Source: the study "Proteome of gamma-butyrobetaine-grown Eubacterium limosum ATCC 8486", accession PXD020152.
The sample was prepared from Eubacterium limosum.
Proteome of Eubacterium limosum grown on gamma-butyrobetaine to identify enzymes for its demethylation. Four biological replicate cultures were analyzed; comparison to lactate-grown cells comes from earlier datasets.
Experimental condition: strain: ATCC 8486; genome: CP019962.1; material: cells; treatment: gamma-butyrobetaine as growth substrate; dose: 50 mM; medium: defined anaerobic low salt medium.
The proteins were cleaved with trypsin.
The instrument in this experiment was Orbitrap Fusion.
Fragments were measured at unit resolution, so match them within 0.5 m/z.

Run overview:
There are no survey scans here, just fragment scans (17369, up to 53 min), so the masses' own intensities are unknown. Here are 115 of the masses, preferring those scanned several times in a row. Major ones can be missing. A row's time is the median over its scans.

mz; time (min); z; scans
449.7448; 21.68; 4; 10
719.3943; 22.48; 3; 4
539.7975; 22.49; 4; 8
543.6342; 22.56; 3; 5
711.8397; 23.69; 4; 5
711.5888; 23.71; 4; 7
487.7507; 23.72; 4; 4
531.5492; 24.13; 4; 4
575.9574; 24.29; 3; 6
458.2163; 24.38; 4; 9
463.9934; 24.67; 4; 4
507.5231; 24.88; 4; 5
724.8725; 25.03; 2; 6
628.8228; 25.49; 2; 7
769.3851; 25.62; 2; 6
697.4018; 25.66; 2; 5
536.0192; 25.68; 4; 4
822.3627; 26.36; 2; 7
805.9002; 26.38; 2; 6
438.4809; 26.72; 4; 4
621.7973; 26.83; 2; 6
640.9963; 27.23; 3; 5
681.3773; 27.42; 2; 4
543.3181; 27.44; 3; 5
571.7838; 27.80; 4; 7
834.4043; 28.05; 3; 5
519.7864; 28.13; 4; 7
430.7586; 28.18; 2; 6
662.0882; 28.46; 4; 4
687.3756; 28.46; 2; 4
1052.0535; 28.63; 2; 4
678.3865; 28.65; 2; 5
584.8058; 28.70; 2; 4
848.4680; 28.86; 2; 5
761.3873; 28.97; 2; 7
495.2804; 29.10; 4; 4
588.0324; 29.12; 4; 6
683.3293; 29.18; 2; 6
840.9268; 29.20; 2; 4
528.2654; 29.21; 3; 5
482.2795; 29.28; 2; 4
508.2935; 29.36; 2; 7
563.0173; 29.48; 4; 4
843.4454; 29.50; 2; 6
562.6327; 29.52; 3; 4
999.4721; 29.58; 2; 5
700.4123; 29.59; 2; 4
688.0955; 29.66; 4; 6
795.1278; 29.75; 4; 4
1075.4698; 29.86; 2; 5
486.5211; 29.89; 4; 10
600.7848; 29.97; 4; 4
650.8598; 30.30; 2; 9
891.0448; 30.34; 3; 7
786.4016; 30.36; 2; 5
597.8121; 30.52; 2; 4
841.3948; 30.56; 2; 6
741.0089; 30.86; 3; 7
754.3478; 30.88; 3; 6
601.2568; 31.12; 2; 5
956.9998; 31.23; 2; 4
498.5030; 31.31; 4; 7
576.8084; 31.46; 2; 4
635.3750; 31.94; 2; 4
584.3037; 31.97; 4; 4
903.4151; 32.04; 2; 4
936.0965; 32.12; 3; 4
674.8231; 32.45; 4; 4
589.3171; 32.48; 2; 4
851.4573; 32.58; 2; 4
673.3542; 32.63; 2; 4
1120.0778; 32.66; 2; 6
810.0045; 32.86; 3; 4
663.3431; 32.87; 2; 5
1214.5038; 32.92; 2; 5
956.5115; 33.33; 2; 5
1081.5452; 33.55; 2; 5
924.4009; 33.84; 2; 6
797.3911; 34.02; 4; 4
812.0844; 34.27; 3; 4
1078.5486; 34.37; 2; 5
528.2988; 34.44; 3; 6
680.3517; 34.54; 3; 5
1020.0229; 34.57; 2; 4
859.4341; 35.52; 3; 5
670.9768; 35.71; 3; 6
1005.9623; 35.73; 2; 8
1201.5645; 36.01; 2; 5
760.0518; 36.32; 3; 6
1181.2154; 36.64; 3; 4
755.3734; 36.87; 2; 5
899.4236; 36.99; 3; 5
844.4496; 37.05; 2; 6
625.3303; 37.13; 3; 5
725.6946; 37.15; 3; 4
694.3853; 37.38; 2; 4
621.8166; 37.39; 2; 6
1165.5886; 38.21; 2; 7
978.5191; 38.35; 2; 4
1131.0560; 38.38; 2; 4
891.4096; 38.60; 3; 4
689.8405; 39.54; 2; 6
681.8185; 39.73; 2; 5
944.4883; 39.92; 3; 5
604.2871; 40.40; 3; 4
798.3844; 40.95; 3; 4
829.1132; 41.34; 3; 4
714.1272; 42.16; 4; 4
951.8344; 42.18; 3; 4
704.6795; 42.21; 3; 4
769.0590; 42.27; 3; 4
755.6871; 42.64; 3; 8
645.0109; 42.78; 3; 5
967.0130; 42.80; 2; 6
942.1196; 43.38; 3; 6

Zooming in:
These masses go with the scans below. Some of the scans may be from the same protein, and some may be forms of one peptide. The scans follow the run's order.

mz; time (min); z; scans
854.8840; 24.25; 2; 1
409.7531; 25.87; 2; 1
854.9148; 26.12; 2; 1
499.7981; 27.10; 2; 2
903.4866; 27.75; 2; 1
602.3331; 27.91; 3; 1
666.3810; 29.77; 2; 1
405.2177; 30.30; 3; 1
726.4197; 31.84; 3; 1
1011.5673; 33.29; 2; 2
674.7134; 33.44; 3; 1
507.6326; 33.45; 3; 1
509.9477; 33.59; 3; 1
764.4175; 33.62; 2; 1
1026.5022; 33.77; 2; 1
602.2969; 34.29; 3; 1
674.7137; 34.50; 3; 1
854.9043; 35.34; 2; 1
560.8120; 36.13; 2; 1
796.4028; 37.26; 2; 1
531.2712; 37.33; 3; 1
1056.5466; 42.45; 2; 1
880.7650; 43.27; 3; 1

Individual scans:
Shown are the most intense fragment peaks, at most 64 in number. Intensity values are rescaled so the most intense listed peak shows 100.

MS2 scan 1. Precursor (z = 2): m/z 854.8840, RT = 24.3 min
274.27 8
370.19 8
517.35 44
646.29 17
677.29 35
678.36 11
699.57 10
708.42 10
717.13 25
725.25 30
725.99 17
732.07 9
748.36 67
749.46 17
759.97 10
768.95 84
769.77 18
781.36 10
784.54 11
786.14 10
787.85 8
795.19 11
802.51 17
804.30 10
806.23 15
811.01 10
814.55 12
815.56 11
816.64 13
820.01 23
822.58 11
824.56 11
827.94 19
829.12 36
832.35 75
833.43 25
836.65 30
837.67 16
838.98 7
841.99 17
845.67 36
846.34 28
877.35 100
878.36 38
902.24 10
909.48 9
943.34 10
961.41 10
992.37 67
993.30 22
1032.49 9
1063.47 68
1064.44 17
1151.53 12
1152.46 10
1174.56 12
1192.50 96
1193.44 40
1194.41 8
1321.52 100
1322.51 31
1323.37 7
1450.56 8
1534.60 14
Likeliest peptide: TASKEEADEAC(cam)GWVR 99%
Protein: Triosephosphate isomerase (tpiA, A0AAC9QR18)
Peak labels:
- y7+, 877.35
- y11+, 1321.52
- y10+, 1192.50
- y13++, 768.95
- b8+, 832.35
- y9+, 1063.47
- y6+, 748.36
- y8+, 992.37
- y4+, 517.35
- y10+ M+1, 1193.44
- y7+ M+1, 878.36
- precursor-H2O++, 845.67
- y5+, 677.29
- y11+ M+1, 1322.51
- y12++, 725.25
- b8+ M+1, 833.43
- y8+ M+1, 993.30
- b6+, 646.29
- y6+ M+1, 749.46
- y9+ M+1, 1064.44
- b14+, 1534.60
- b11-H2O+ or y10-H2O+, 1174.56
- y5+ M+1, 678.36
- y13-H2O++, 759.97
- b9+, 961.41
- b9-H2O+, 943.34
- y14++ or a8+, 804.30
- b10+, 1032.49
- b4-H2O+, 370.19
- y2+, 274.27

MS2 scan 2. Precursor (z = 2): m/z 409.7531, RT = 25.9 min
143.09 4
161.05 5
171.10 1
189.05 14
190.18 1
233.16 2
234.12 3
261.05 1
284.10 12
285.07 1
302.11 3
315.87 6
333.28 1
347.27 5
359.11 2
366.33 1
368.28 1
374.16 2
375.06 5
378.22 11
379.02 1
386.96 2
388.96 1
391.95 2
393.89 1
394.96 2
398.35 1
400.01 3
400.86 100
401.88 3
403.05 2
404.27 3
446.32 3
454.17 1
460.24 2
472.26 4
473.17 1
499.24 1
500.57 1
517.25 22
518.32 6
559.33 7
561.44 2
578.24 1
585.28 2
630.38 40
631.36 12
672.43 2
Likeliest peptide: STIGILSK 99%
Protein: Vitamin B12 dependent methionine synthase, activation domain (B2M23_10420, A0AAC9QUI6)
Peak labels:
- precursor-H2O++, 400.86
- y6+, 630.38
- y5+, 517.25
- b2+, 189.05
- y6+ M+1, 631.36
- b3-H2O+, 284.10
- y6++, 315.87
- y5+ M+1, 518.32
- a2+, 161.05
- y3+, 347.27
- b5+, 472.26
- y2+, 234.12
- b3+, 302.11
- b5+ M+1, 473.17

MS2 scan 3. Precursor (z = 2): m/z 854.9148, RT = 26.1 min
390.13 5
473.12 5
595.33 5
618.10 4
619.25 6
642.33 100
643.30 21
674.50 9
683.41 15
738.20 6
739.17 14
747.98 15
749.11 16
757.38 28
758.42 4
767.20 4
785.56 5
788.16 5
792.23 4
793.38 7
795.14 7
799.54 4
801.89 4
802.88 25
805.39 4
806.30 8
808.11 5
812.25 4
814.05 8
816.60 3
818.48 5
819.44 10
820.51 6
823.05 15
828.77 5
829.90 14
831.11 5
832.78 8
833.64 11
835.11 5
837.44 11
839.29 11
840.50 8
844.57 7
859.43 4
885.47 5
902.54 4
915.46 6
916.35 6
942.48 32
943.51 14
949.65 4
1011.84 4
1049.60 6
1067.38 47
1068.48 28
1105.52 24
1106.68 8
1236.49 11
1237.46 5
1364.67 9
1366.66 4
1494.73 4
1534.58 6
Likeliest peptide: TIEEMYGKDPAEAVR 99%
Protein: Triosephosphate isomerase (tpiA, A0AAC9QR18)
Peak labels:
- y6+, 642.33
- b9+, 1067.38
- y9+, 942.48
- b9+ M+1, 1068.48
- y7+, 757.38
- y10+, 1105.52
- y6+ M+1, 643.30
- y12++, 683.41
- y13++, 747.98
- y9+ M+1, 943.51
- y11+, 1236.49
- b12+, 1364.67
- y12-H2O++ or b12-NH3++, 674.50
- b7-H2O+, 806.30
- y10+ M+1, 1106.68
- b14+, 1534.58
- y11+ M+1, 1237.46
- b4+, 473.12
- y8+, 885.47
- y7+ M+1, 758.42
- y13+, 1494.73
- b6+, 767.20

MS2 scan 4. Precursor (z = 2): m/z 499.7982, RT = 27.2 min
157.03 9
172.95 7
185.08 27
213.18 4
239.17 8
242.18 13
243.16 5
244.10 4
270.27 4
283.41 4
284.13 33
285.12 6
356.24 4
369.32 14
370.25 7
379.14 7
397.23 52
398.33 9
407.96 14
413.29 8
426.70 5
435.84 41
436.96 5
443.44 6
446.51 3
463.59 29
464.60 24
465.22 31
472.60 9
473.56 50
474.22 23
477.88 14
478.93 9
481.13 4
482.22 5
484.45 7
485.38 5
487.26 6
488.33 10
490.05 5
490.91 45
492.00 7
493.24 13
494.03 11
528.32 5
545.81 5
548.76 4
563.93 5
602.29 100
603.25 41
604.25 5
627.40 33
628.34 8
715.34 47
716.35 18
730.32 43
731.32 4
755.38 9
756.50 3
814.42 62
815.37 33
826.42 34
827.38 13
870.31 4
Likeliest peptide: ALVIPGSVDK 99%
Protein: Vitamin B12 dependent methionine synthase, activation domain (B2M23_10420, A0AAC9QUI6)
Peak labels:
- y6+, 602.29
- y8+, 814.42
- b4+, 397.23
- y7+, 715.34
- precursor-H2O++, 490.91
- y6+ M+1, 603.25
- b3+, 284.13
- y8+ M+1, 815.37
- b2+, 185.08
- y7+ M+1, 716.35
- y8++, 407.96
- a4+, 369.32
- b4+ M+1, 398.33
- a2+, 157.03
- b4-H2O+, 379.14
- y5-H2O+, 487.26

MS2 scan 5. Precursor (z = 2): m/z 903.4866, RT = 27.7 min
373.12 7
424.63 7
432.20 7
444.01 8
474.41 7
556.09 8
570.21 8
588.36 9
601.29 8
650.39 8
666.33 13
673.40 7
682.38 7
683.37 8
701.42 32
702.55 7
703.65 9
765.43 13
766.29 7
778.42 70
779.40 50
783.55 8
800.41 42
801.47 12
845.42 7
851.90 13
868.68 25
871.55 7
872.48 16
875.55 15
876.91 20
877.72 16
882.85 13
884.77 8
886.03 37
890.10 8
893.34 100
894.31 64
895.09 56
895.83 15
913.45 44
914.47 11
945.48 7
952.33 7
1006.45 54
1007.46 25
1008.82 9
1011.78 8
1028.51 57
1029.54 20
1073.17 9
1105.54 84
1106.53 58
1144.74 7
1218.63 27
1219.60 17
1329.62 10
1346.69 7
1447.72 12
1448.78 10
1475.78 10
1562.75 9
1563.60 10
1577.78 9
Likeliest peptide: KTETQIVIN(deam)GAAFTSPK 99%
Protein: Vitamin B12 dependent methionine synthase, activation domain (B2M23_10420, A0AAC9QUI6)
Peak labels:
- y9+, 893.34
- y11+, 1105.54
- y8+, 778.42
- y11+ M+1, 1106.53
- b9+, 1028.51
- y10+, 1006.45
- b8+, 913.45
- b7+, 800.41
- b6+, 701.42
- y12+, 1218.63
- y10+ M+1, 1007.46
- b9+ M+1, 1029.54
- y12+ M+1, 1219.60
- b7+ M+1, 801.47
- y14+, 1447.72
- b8+ M+1, 914.47
- y14+ M+1, 1448.78
- b14+, 1475.78
- y13-NH3+, 1329.62
- b15+ M+1, 1563.60
- b15+, 1562.75
- b5+, 588.36
- b6-H2O+, 683.37
- b5-H2O+, 570.21
- y6+, 650.39
- a6+, 673.40
- b6+ M+1, 702.55

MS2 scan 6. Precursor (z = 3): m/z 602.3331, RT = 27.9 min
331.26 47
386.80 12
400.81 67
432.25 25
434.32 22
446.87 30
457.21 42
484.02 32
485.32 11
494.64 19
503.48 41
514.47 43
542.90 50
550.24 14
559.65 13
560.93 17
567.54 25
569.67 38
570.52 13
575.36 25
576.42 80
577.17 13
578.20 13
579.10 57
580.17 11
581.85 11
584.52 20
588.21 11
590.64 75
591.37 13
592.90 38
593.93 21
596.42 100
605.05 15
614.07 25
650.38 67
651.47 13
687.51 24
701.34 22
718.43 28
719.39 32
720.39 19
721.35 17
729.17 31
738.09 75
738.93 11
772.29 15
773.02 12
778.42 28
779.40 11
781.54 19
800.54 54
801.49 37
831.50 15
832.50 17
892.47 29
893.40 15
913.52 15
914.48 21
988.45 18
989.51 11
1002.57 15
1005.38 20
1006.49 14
Compared with scan 5, this peptide measures about 0.98 Da lighter. Recurring here: scan 5's b6+, b7+, b8+, y6+ and y8+.
Likeliest peptide: KTETQIVINGAAFTSPK 99%
Protein: Vitamin B12 dependent methionine synthase, activation domain (B2M23_10420, A0AAC9QUI6)
Peak labels:
- precursor-H2O+++, 596.42
- b14++, 738.09
- y6+, 650.38
- b7++, 400.81
- b7+, 800.54
- b10++, 542.90
- y3+, 331.26
- b9++, 514.47
- b8++, 457.21
- y10++, 503.48
- y9++, 446.87
- y9+, 892.47
- y8+, 778.42
- b12++, 614.07
- y4+, 432.25
- b13++, 687.51
- b6+, 701.34
- b15++, 781.54
- b8+, 913.52
- y9+ M+1, 893.40
- b12-H2O++, 605.05
- y6+ M+1, 651.47
- y8+ M+1, 779.40

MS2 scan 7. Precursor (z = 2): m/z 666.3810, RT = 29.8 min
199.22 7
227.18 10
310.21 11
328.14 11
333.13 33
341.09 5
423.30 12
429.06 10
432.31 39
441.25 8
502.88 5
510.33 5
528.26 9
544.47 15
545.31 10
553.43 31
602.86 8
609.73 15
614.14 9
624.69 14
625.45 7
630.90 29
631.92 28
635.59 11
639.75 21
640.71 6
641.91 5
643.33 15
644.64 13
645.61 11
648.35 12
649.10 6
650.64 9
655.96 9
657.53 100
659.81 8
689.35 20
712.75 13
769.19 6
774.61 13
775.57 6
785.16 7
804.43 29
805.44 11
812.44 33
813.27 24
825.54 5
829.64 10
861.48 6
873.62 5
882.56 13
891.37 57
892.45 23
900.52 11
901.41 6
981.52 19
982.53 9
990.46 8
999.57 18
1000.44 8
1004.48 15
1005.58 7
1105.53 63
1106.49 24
Likeliest peptide: IITLSDGSIVGTR 99%
Protein: ABC transporter ATP-binding protein (B2M23_15265, A0AAC9QVK0)
Peak labels:
- precursor-H2O++, 657.53
- y11+, 1105.53
- y9+, 891.37
- y4+, 432.31
- y3+, 333.13
- y11++, 553.43
- y8+, 804.43
- y11+ M+1, 1106.49
- y9+ M+1, 892.45
- y7+, 689.35
- b10-H2O+, 981.52
- b10+, 999.57
- b6+, 643.33
- y12++, 609.73
- y10+, 1004.48
- b4-H2O+, 423.30
- b3+, 328.14
- b9+, 900.52
- y8+ M+1, 805.44
- b3-H2O+, 310.21
- b2+, 227.18
- y5+, 545.31
- b10-H2O+ M+1, 982.53
- b5+, 528.26
- b10+ M+1, 1000.44
- b4+, 441.25
- y10+ M+1, 1005.58
- a2+, 199.22
- b9+ M+1, 901.41
- y10++, 502.88
- b5-H2O+, 510.33

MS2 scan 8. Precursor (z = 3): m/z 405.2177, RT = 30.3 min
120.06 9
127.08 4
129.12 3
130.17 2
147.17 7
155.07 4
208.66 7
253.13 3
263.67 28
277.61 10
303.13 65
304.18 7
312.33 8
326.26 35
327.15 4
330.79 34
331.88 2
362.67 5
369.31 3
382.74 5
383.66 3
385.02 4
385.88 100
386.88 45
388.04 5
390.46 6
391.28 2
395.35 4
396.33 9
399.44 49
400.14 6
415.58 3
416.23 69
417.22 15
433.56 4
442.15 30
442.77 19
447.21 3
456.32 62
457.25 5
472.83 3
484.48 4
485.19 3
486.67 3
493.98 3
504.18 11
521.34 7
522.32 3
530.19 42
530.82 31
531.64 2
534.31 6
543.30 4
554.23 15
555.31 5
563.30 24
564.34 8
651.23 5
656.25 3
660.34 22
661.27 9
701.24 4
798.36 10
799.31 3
Likeliest peptide: GPDHFPFLGVK 98%
Protein: NADP-dependent glyceraldehyde-3-phosphate dehydrogenase (B2M23_14825, A0AAC9W4B0)
Peak labels:
- y4+, 416.23
- y3+, 303.13
- b8++, 456.32
- y9++, 530.19
- b6++, 326.26
- y6++, 330.79
- y5+, 563.30
- y6+, 660.34
- b5+, 554.23
- y4+ M+1, 417.22
- b7+, 798.36
- b5++, 277.61
- immonium F, 120.06
- y6+ M+1, 661.27
- y5+ M+1, 564.34
- y1+, 147.17
- b10++, 534.31
- b6+, 651.23
- b5+ M+1, 555.31
- b2+, 155.07
- a2+, 127.08
- b7+ M+1, 799.31
- y8++, 472.83

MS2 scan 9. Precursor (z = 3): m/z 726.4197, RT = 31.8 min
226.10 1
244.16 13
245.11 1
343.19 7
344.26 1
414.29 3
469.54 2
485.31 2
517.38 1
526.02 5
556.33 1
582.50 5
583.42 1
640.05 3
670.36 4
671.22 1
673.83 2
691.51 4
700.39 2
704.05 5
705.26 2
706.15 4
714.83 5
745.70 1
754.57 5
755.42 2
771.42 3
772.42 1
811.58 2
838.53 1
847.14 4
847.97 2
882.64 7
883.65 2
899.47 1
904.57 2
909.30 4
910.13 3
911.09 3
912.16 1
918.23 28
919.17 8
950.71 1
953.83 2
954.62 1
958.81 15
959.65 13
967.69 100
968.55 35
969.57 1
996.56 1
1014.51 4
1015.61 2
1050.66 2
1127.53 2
Likeliest peptide: RLLNQAQLLLDQTNAAAVPK 99%
Protein: Vitamin B12 dependent methionine synthase, activation domain (B2M23_10420, A0AAC9QUI6)
Peak labels:
- b18++, 967.69
- b17++, 918.23
- b18-H2O++, 958.81
- y2+, 244.16
- y3+, 343.19
- b16++, 882.64
- b10++, 582.50
- b9++, 526.02
- b13++, 754.57
- b12++, 704.05
- y10+, 1014.51
- b15++, 847.14
- y7+, 670.36
- b11++, 640.05
- y4+, 414.29
- y8+, 771.42
- y10+ M+1, 1015.61
- y8+ M+1, 772.42
- y7+ M+1, 671.22

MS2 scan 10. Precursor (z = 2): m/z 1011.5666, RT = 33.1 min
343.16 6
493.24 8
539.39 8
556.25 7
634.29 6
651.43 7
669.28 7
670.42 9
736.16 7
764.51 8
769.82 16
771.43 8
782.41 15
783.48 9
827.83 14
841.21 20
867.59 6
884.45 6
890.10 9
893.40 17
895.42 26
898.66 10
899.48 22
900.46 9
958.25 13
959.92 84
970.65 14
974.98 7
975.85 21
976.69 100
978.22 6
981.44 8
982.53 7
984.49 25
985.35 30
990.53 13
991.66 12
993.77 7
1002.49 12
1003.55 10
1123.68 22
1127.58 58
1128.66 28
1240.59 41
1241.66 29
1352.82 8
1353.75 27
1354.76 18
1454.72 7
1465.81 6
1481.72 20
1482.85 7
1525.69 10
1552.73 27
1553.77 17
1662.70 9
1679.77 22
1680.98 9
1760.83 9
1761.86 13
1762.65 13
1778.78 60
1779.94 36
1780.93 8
Likeliest peptide: LLNQAQ(deam)LLLDQTNAAAVPK 45%; LLN(deam)QAQLLLDQTNAAAVPK 40%; LLNQ(deam)AQLLLDQTNAAAVPK 10%
Protein: Vitamin B12 dependent methionine synthase, activation domain (B2M23_10420, A0AAC9QUI6)
Peak labels for the first candidate:
- b17+, 1778.78
- y11+, 1127.58
- y12+, 1240.59
- b17+ M+1, 1779.94
- y12+ M+1, 1241.66
- y11+ M+1, 1128.66
- y13+, 1353.75
- b8+, 895.42
- b10+, 1123.68
- b16+, 1679.77
- y9+, 899.48
- y13+ M+1, 1354.76
- y15+, 1553.77
- b7+, 782.41
- b9-H2O+, 990.53
- b17-NH3+, 1761.86
- precursor-H2O++, 1002.49
- y17++, 898.66
- y9+ M+1, 900.46
- b17-H2O+, 1760.83
- y7+, 670.42
- b7+ M+1, 783.48
- b7-H2O+, 764.51
- y6-NH3+, 539.39
- y8+, 771.43
- b12+, 1352.82
- y6+, 556.25
- b6+, 669.28
- b6-H2O+, 651.43
- y14-NH3+, 1465.81
- a8+, 867.59
- y3+, 343.16

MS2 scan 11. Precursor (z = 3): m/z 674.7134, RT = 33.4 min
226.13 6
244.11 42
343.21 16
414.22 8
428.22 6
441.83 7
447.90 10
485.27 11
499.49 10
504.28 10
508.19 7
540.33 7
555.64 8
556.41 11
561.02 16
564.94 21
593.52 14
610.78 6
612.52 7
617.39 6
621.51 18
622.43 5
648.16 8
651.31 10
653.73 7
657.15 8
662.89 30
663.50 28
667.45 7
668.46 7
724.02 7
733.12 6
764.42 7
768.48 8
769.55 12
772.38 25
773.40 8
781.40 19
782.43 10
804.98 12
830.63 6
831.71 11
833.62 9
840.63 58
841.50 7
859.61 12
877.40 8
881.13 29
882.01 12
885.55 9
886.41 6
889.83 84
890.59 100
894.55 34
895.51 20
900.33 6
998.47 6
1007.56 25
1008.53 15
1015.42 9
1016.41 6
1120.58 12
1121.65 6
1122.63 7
Relative to scan 9, the neutral mass is about 155.12 Da lighter. Shared peaks include scan 9's y2+, y3+ and y4+. Moved by the same mass, divided by the ion's charge: scan 9's b15++ to 769.55 (b14++ here), b16++ to 804.98 (b15++ here), b17++ to 840.63 (b16++ here), b18++ to 889.83 (b17++ here).
Likeliest peptide: LLNQAQLLLDQTN(deam)AAAVPK 95%
Protein: Vitamin B12 dependent methionine synthase, activation domain (B2M23_10420, A0AAC9QUI6)
Peak labels:
- b17++, 889.83
- b16++, 840.63
- y2+, 244.11
- b8+, 894.55
- b17-H2O++, 881.13
- y8+, 772.38
- b9+, 1007.56
- y11++, 564.94
- b8+ M+1, 895.51
- b7+, 781.40
- y12++, 621.51
- y3+, 343.21
- b9+ M+1, 1008.53
- b14++, 769.55
- b15++, 804.98
- y5+, 485.27
- y6+ or y11-NH3++, 556.41
- b6-NH3+, 651.31
- b9++, 504.28
- b8++, 447.90
- b7+ M+1, 782.43
- y10+, 1015.42
- y8+ M+1, 773.40
- y4+, 414.22
- y15-H2O++, 768.48
- b8-NH3+, 877.40
- b6+, 668.46
- y10++, 508.19
- b12-H2O++, 667.45
- b7-NH3+, 764.42
- b5+, 540.33
- b10+, 1122.63
- y9-H2O++, 441.83
- y2-H2O+, 226.13
- y10+ M+1, 1016.41
- y9+, 900.33
- y10-NH3+, 998.47

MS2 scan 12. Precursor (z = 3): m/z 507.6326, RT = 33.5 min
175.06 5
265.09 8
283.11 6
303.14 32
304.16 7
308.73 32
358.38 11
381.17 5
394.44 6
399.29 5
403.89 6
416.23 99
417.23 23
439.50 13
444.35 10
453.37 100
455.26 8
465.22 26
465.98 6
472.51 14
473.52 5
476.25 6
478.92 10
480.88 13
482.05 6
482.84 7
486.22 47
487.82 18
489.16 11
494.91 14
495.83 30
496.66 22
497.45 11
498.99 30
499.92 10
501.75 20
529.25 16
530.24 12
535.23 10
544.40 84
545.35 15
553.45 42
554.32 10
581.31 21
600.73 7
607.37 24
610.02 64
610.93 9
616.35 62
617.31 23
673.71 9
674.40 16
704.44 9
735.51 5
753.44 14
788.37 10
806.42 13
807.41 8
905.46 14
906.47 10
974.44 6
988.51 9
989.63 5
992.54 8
Likeliest peptide: ELHIIEAVSILQR 99%
Protein: HTH-type transcriptional regulator SarZ (B2M23_08710, A0A1H0LP78)
Peak labels:
- b8++, 453.37
- y3+, 416.23
- b10-H2O++, 544.40
- b11++, 610.02
- y5+, 616.35
- b10++, 553.45
- y2+, 303.14
- y5++, 308.73
- y3+ M+1, 417.23
- y5+ M+1, 617.31
- precursor-H2O+++, 501.75
- b9-H2O++, 487.82
- y4+, 529.25
- b8+, 905.46
- b7+, 806.42
- y6++, 358.38
- b8+ M+1, 906.47
- b7-H2O+, 788.37
- b8-H2O++, 444.35
- b12++, 673.71
- b7+ M+1, 807.41
- b9+, 992.54
- y4++, 265.09
- b11-H2O++, 600.73
- b7++, 403.89
- b9-H2O+, 974.44
- b6+, 735.51
- y1+, 175.06
- y3-NH3+, 399.29

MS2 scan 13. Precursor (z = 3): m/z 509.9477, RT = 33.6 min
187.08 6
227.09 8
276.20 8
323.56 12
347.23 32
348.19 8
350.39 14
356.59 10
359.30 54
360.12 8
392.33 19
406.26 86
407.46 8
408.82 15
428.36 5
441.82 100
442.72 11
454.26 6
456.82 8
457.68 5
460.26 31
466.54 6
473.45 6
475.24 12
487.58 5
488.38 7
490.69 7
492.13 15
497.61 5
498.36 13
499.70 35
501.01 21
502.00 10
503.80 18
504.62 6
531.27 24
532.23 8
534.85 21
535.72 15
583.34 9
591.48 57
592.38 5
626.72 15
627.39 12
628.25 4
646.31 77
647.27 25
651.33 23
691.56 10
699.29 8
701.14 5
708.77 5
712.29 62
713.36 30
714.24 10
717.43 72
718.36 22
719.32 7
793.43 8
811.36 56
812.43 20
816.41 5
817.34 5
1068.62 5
Likeliest peptide: ILVQEEVADALAEK 99%
Protein: NADP-dependent glyceraldehyde-3-phosphate dehydrogenase (B2M23_14825, A0AAC9W4B0)
Peak labels:
- b8++, 441.82
- b7++, 406.26
- y6+, 646.31
- y7+, 717.43
- b6+, 712.29
- b11++, 591.48
- b7+, 811.36
- y7++, 359.30
- b9++, 499.70
- y3+, 347.23
- y4+, 460.26
- b6+ M+1, 713.36
- y6+ M+1, 647.27
- y5+, 531.27
- y12++, 651.33
- y7+ M+1, 718.36
- b10++, 534.85
- b7+ M+1, 812.43
- y8++, 408.82
- b12++, 626.72
- y7-H2O++, 350.39
- y6++, 323.56
- b13++, 691.56
- b5+, 583.34
- b2+, 227.09
- y2+, 276.20
- y5+ M+1, 532.23
- b7-H2O+, 793.43
- b4+, 454.26
- y9++, 473.45
- y8+, 816.41
- b10+, 1068.62

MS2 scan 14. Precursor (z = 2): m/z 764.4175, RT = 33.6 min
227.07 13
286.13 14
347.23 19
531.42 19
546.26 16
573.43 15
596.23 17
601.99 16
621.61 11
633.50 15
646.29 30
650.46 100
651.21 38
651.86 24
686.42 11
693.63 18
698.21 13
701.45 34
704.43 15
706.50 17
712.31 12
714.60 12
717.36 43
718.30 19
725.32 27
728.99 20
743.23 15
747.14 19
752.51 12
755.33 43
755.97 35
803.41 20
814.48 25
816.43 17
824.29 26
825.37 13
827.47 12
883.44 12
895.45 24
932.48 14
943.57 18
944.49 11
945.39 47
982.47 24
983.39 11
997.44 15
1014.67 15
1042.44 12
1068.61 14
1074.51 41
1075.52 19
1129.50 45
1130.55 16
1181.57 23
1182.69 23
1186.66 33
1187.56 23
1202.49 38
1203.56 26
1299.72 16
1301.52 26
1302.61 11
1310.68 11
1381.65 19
Same neutral mass as scan 13, at another charge and at about the same time. Recurring here: scan 13's b2+, b6+, b10+, y3+, y6+, y7+, y8+ and y12++.
Likeliest peptide: ILVQEEVADALAEK 99%
Protein: NADP-dependent glyceraldehyde-3-phosphate dehydrogenase (B2M23_14825, A0AAC9W4B0)
Peak labels:
- y9+, 945.39
- y7+, 717.36
- precursor-H2O++, 755.33
- y10+, 1074.51
- y12++, 651.21
- y11+, 1202.49
- y6+, 646.29
- y11+ M+1, 1203.56
- y12+, 1301.52
- b11+, 1181.57
- b13+, 1381.65
- y10+ M+1, 1075.52
- y3+, 347.23
- y7+ M+1, 718.30
- y8+, 816.43
- y11++, 601.99
- b9+, 997.44
- b10+, 1068.61
- b2+, 227.07
- b6+, 712.31
- y12+ M+1, 1302.61

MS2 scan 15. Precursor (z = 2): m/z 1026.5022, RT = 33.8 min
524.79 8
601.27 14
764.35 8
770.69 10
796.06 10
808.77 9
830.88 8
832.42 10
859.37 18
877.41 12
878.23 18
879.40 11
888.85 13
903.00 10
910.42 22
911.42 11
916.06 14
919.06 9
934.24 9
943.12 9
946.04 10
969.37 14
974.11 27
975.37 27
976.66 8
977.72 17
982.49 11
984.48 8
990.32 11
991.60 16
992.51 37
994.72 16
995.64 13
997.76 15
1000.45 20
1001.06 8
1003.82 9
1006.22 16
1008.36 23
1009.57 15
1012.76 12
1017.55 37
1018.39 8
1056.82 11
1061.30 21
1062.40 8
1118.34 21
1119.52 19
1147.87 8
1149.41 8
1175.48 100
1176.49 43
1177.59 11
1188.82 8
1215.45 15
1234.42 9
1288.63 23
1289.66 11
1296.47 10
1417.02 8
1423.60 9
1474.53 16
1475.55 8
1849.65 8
Likeliest peptide: YLN(deam)GEWLGGSDEGQTLAIK 95%
Protein: NADP-dependent glyceraldehyde-3-phosphate dehydrogenase (B2M23_14825, A0AAC9W4B0)
Peak labels:
- y12+, 1175.48
- y12+ M+1, 1176.49
- precursor-H2O++, 1017.55
- y13+, 1288.63
- y11+, 1118.34
- y10+ or b10-NH3+, 1061.30
- y8+, 859.37
- y14+, 1474.53
- b7+, 877.41
- y13+ M+1, 1289.66
- b8+, 934.24
- y16++, 830.88
- y14+ M+1, 1475.55
- b6+, 764.35

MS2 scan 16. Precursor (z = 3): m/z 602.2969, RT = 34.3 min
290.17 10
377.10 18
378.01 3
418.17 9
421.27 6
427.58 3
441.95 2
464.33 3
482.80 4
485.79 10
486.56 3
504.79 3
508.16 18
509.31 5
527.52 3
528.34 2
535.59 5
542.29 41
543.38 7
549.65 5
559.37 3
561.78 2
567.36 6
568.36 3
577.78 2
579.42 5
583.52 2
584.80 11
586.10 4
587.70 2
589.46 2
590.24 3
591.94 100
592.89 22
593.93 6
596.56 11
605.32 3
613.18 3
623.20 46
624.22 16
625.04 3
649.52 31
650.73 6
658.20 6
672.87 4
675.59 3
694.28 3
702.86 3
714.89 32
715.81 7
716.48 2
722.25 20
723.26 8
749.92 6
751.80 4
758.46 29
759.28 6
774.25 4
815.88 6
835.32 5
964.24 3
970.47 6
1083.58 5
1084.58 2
Likeliest peptide: ERAEELLELVDMSDR 99%
Protein: ABC transporter ATP-binding protein (B2M23_15265, A0AAC9QVK0)
Peak labels:
- b10++, 591.94
- y5+, 623.20
- b9++, 542.29
- b12++, 714.89
- b11++, 649.52
- b13++, 758.46
- y6+, 722.25
- y4+, 508.16
- y3+, 377.10
- y5+ M+1, 624.22
- precursor-H2O+++, 596.56
- y2+, 290.17
- b8++, 485.79
- y7++, 418.17
- y6+ M+1, 723.26
- b14++, 815.88
- b7++, 421.27
- b8+, 970.47
- y4+ M+1, 509.31
- y7+, 835.32
- b9+, 1083.58
- y8++, 482.80
- y3+ M+1, 378.01
- b9+ M+1, 1084.58

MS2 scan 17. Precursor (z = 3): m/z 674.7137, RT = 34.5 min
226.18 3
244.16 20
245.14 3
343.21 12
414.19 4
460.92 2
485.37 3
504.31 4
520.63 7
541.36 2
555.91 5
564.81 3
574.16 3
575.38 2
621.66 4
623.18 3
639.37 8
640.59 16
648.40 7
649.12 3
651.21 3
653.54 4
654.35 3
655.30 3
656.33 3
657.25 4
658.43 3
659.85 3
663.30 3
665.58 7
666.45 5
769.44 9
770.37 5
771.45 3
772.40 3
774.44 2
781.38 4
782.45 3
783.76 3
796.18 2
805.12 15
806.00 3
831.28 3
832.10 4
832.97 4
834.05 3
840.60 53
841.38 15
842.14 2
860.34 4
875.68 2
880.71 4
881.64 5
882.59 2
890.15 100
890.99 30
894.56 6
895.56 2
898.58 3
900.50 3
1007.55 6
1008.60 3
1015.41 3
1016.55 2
Same precursor as scan 11. Shared peaks include that scan's b16++, b17++, y2+, y3+, y4+, y9+, y10+ and y11++.
Likeliest peptide: LLNQAQLLLDQTN(deam)AAAVPK 80%; LLNQAQLLLDQ(deam)TNAAAVPK 20%
Protein: Vitamin B12 dependent methionine synthase, activation domain (B2M23_10420, A0AAC9QUI6)
Peak labels for the first candidate:
- b17++, 890.15
- b16++, 840.60
- y2+, 244.16
- b15++, 805.12
- y3+, 343.21
- b14++, 769.44
- b8+, 894.56
- b9+, 1007.55
- y4+, 414.19
- b7+, 781.38
- b9+ M+1, 1008.60
- y11++, 564.81
- y10+, 1015.41
- y9+, 900.50
- b8+ M+1, 895.56
- y10+ M+1, 1016.55

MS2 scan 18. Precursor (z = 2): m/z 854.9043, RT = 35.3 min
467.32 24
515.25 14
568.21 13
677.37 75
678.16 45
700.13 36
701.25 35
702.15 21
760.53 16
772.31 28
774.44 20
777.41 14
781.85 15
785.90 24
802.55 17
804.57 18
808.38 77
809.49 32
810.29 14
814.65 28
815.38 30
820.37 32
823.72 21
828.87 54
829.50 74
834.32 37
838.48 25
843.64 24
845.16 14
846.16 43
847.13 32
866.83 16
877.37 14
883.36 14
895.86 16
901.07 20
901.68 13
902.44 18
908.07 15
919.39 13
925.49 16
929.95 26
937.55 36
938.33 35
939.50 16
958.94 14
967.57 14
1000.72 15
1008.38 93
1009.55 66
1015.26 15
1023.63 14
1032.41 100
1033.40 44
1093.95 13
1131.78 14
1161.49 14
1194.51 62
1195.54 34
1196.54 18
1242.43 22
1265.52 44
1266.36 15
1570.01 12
Likeliest peptide: DSLQAWAEMPIYER 99%
Protein: NADP-dependent glyceraldehyde-3-phosphate dehydrogenase (B2M23_14825, A0AAC9W4B0)
Peak labels:
- b9+, 1032.41
- y8+, 1008.38
- y6+, 808.38
- y5+, 677.37
- y8+ M+1, 1009.55
- y9+, 1194.51
- b9+ M+1, 1033.40
- y10+, 1265.52
- precursor-H2O++, 846.16
- y7+, 937.55
- y9+ M+1, 1195.54
- y6+ M+1, 809.49
- b7+, 772.31
- y3+, 467.32
- b11+, 1242.43
- y10+ M+1, 1266.36
- b5+, 515.25
- b8-H2O+, 883.36
- y7-H2O+, 919.39

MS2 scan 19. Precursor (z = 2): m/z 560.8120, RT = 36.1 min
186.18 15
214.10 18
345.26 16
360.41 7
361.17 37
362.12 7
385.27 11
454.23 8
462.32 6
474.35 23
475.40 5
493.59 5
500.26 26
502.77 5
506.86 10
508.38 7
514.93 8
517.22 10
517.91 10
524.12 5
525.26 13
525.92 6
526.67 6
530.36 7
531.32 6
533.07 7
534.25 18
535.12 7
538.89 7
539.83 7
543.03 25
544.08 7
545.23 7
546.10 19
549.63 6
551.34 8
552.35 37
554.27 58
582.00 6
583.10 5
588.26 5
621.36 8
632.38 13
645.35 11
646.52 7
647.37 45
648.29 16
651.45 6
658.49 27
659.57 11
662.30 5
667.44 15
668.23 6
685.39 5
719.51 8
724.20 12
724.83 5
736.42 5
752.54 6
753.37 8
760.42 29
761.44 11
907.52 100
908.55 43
Likeliest peptide: NVFIFDPLR 99%
Protein: GTP-binding protein (PTZ04_02880, A0ABT5UJV4)
Peak labels:
- y7+, 907.52
- y5+, 647.37
- y7+ M+1, 908.55
- b3+, 361.17
- y6+, 760.42
- y4+, 500.26
- b4+, 474.35
- b2+, 214.10
- y5+ M+1, 648.29
- a2+, 186.18
- y3+, 385.27
- y6+ M+1, 761.44
- y7++, 454.23
- b5+, 621.36
- b3+ M+1, 362.12
- b6+, 736.42
- b4+ M+1, 475.40

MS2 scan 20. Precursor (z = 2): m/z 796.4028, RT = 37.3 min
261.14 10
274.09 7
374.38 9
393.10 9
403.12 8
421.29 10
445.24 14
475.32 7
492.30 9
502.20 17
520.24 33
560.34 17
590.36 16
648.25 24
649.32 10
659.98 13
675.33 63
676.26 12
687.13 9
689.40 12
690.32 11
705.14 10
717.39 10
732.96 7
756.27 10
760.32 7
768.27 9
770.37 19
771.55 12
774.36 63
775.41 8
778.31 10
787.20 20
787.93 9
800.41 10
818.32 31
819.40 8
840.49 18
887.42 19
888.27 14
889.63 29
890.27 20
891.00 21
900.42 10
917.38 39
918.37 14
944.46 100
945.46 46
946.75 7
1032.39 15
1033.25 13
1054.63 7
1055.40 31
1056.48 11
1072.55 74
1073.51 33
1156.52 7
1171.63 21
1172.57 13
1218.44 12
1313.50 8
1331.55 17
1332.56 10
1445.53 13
Likeliest peptide: SADFVQGLVDDALNK 99%
Protein: NADP-dependent glyceraldehyde-3-phosphate dehydrogenase (B2M23_14825, A0AAC9W4B0)
Peak labels:
- y9+, 944.46
- y10+, 1072.55
- y6+, 675.33
- y7+, 774.36
- y9+ M+1, 945.46
- b9+, 917.38
- y10+ M+1, 1073.51
- b5+, 520.24
- b8+, 818.32
- b6+, 648.25
- y11+, 1171.63
- precursor-H2O++, 787.20
- y8+, 887.42
- b13+, 1331.55
- b5-H2O+, 502.20
- y5+, 560.34
- b10+, 1032.39
- y8+ M+1, 888.27
- b9+ M+1, 918.37
- y4+, 445.24
- y12++, 659.98
- b14+, 1445.53
- y11+ M+1, 1172.57
- y6+ M+1, 676.26
- b12+, 1218.44
- b7+, 705.14
- b8-H2O+, 800.41
- y2+, 261.14
- b6+ M+1, 649.32
- y13++, 717.39
- b13+ M+1, 1332.56
- b9-NH3+, 900.42
- a5+, 492.30
- a4+, 393.10
- b8+ M+1, 819.40
- b13-H2O+, 1313.50
- y7+ M+1, 775.41
- b4-H2O+, 403.12
- b3+, 274.09
- y10-H2O+, 1054.63

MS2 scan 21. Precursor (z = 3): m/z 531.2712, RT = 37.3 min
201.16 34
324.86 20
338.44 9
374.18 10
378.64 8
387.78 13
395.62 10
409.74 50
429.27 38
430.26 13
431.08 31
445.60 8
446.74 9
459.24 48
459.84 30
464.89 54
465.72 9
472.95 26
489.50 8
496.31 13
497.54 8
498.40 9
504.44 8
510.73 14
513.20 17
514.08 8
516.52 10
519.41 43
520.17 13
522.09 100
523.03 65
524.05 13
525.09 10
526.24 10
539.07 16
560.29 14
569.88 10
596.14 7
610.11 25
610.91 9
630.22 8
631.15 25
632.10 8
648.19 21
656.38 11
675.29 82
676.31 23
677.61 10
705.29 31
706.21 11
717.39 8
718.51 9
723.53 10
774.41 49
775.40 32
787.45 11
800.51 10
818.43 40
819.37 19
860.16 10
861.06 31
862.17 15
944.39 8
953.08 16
Same neutral mass as scan 20, at another charge and at about the same time. Recurring here: that scan's b6+, b7+, b8+, y5+, y6+, y7+, y9+ and y13++.
Likeliest peptide: SADFVQGLVDDALNK 99%
Protein: NADP-dependent glyceraldehyde-3-phosphate dehydrogenase (B2M23_14825, A0AAC9W4B0)
Peak labels:
- y6+, 675.29
- b8++, 409.74
- y7+, 774.41
- b9++, 459.24
- b8+, 818.43
- y7+ M+1, 775.40
- b7+, 705.29
- y9++, 472.95
- y6+ M+1, 676.31
- b6+, 648.19
- b8+ M+1, 819.37
- y5+, 560.29
- y7++, 387.78
- b7+ M+1, 706.21
- b14++, 723.53
- y3+, 374.18
- b6-H2O+, 630.22
- y13++, 717.39
- y9+, 944.39
- y7-H2O++, 378.64

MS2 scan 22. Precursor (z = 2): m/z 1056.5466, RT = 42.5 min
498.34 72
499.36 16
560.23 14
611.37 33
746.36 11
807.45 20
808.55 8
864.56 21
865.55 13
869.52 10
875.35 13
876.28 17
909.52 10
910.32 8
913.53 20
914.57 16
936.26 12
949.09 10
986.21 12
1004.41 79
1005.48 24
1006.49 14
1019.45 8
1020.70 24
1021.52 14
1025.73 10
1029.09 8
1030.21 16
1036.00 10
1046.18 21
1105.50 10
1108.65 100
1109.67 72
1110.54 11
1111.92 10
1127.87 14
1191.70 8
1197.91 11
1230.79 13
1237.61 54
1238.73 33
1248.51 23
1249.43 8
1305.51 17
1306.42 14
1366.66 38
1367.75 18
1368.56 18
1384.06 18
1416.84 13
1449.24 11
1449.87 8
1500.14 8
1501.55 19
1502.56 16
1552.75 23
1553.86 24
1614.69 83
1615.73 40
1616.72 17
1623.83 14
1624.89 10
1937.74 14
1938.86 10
Likeliest peptide: DMEIAWEEPFGPVLPIIR 99%
Protein: NADP-dependent glyceraldehyde-3-phosphate dehydrogenase (B2M23_14825, A0AAC9W4B0)
Peak labels:
- y10+, 1108.65
- b14+, 1614.69
- b8+, 1004.41
- y10+ M+1, 1109.67
- y4+, 498.34
- y11+, 1237.61
- b14+ M+1, 1615.73
- y12+, 1366.66
- y5+, 611.37
- y11+ M+1, 1238.73
- y13+ M+1, 1553.86
- b8+ M+1, 1005.48
- y13+, 1552.75
- b10+, 1248.51
- y8+, 864.56
- y7+, 807.45
- b13+, 1501.55
- y12+ M+1, 1367.75
- b11+, 1305.51
- b13+ M+1, 1502.56
- y4+ M+1, 499.36
- y14+, 1623.83
- b11+ M+1, 1306.42
- b5+, 560.23
- b7+, 875.35
- y8+ M+1, 865.55
- b6+, 746.36
- y14+ M+1, 1624.89
- y7+ M+1, 808.55
- b10+ M+1, 1249.43

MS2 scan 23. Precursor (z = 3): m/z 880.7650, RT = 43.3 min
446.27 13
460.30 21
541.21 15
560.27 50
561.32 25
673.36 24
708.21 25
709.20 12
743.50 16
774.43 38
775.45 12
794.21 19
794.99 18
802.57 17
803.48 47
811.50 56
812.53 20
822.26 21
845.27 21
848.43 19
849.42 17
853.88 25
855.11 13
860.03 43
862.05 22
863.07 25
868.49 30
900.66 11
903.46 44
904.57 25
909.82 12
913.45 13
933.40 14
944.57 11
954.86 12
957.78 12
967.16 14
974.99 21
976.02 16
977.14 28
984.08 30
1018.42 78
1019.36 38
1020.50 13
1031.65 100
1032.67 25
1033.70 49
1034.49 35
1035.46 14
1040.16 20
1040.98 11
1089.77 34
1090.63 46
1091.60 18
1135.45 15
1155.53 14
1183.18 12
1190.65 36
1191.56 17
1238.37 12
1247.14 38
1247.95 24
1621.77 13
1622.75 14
Likeliest peptide: M(ox)N(deam)GQIFNPVPFEITMETLNDALK isolated at M+1 85%; anything else 15%
Protein: Vitamin B12 dependent methionine synthase, activation domain (B2M23_10420, A0AAC9QUI6)
Peak labels:
- b18-H2O++, 1031.65
- b9+, 1018.42
- y14++, 811.50
- y5+, 560.27
- b14++, 803.48
- y8+, 903.46
- b15-H2O++, 860.03
- y7+, 774.43
- b9+ M+1, 1019.36
- b21++, 1190.65
- y9+, 1034.49
- b17++, 984.08
- y8+ M+1, 904.57
- b6+, 708.21
- y6+, 673.36
- b7+, 822.26
- b17-H2O++, 974.99
- y18++, 1040.16
- y10+, 1135.45
- y14+ M+1, 1622.75
- b16++, 933.40
- y9+ M+1, 1035.46
- y4+, 446.27
- y14+, 1621.77
- b6+ M+1, 709.20
- y16++, 909.82
- y7+ M+1, 775.45

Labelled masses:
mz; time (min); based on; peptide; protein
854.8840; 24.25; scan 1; TASKEEADEAC(cam)GWVR; tpiA
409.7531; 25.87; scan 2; STIGILSK; Vitamin B12 dependent methionine synthase, activation domain (A0AAC9QUI6)
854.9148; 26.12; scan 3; TIEEMYGKDPAEAVR; tpiA
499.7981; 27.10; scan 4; ALVIPGSVDK; Vitamin B12 dependent methionine synthase, activation domain (A0AAC9QUI6)
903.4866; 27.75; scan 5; KTETQIVIN(deam)GAAFTSPK; Vitamin B12 dependent methionine synthase, activation domain (A0AAC9QUI6)
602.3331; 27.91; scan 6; KTETQIVINGAAFTSPK; Vitamin B12 dependent methionine synthase, activation domain (A0AAC9QUI6)
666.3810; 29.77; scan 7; IITLSDGSIVGTR; ABC transporter ATP-binding protein (A0AAC9QVK0)
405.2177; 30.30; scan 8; GPDHFPFLGVK; NADP-dependent glyceraldehyde-3-phosphate dehydrogenase (A0AAC9W4B0)
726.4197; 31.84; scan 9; RLLNQAQLLLDQTNAAAVPK; Vitamin B12 dependent methionine synthase, activation domain (A0AAC9QUI6)
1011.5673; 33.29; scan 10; LLNQAQ(deam)LLLDQTNAAAVPK (site uncertain); Vitamin B12 dependent methionine synthase, activation domain (A0AAC9QUI6)
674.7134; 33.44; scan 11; LLNQAQLLLDQTN(deam)AAAVPK; Vitamin B12 dependent methionine synthase, activation domain (A0AAC9QUI6)
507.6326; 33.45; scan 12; ELHIIEAVSILQR; HTH-type transcriptional regulator SarZ (A0A1H0LP78)
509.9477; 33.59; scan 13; ILVQEEVADALAEK; NADP-dependent glyceraldehyde-3-phosphate dehydrogenase (A0AAC9W4B0)
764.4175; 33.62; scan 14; ILVQEEVADALAEK; NADP-dependent glyceraldehyde-3-phosphate dehydrogenase (A0AAC9W4B0)
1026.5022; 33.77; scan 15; YLN(deam)GEWLGGSDEGQTLAIK; NADP-dependent glyceraldehyde-3-phosphate dehydrogenase (A0AAC9W4B0)
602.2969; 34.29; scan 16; ERAEELLELVDMSDR; ABC transporter ATP-binding protein (A0AAC9QVK0)
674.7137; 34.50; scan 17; LLNQAQLLLDQTN(deam)AAAVPK (site uncertain); Vitamin B12 dependent methionine synthase, activation domain (A0AAC9QUI6)
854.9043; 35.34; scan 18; DSLQAWAEMPIYER; NADP-dependent glyceraldehyde-3-phosphate dehydrogenase (A0AAC9W4B0)
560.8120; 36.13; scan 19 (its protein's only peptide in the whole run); NVFIFDPLR; GTP-binding protein (A0ABT5UJV4) (rests on one peptide)
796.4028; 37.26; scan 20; SADFVQGLVDDALNK; NADP-dependent glyceraldehyde-3-phosphate dehydrogenase (A0AAC9W4B0)
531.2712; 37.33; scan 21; SADFVQGLVDDALNK; NADP-dependent glyceraldehyde-3-phosphate dehydrogenase (A0AAC9W4B0)
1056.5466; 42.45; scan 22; DMEIAWEEPFGPVLPIIR; NADP-dependent glyceraldehyde-3-phosphate dehydrogenase (A0AAC9W4B0)
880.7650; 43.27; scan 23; M(ox)N(deam)GQIFNPVPFEITMETLNDALK isolated at M+1; Vitamin B12 dependent methionine synthase, activation domain (A0AAC9QUI6)

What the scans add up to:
- Scans 1 and 3: 2 peptides of Triosephosphate isomerase (tpiA, A0AAC9QR18). These scans cover residues 175-189 and 191-205 of its 246 residues.
- Scans 2, 4, 5, 6, 9, 10, 11, 17 and 23: 6 peptides of Vitamin B12 dependent methionine synthase, activation domain (B2M23_10420, A0AAC9QUI6). These scans cover residues 1-23, 29-75 and 186-193 of its 195 residues.
- Scans 7 and 16: 2 peptides of ABC transporter ATP-binding protein (B2M23_15265, A0AAC9QVK0). These scans cover residues 125-139 and 216-228 of its 242 residues.
- Scans 8, 13, 14, 15, 18, 20, 21 and 22: 6 peptides of NADP-dependent glyceraldehyde-3-phosphate dehydrogenase (B2M23_14825, A0AAC9W4B0). These scans cover residues 20-38, 66-79, 305-318, 345-359, 385-402 and 453-463 of its 493 residues.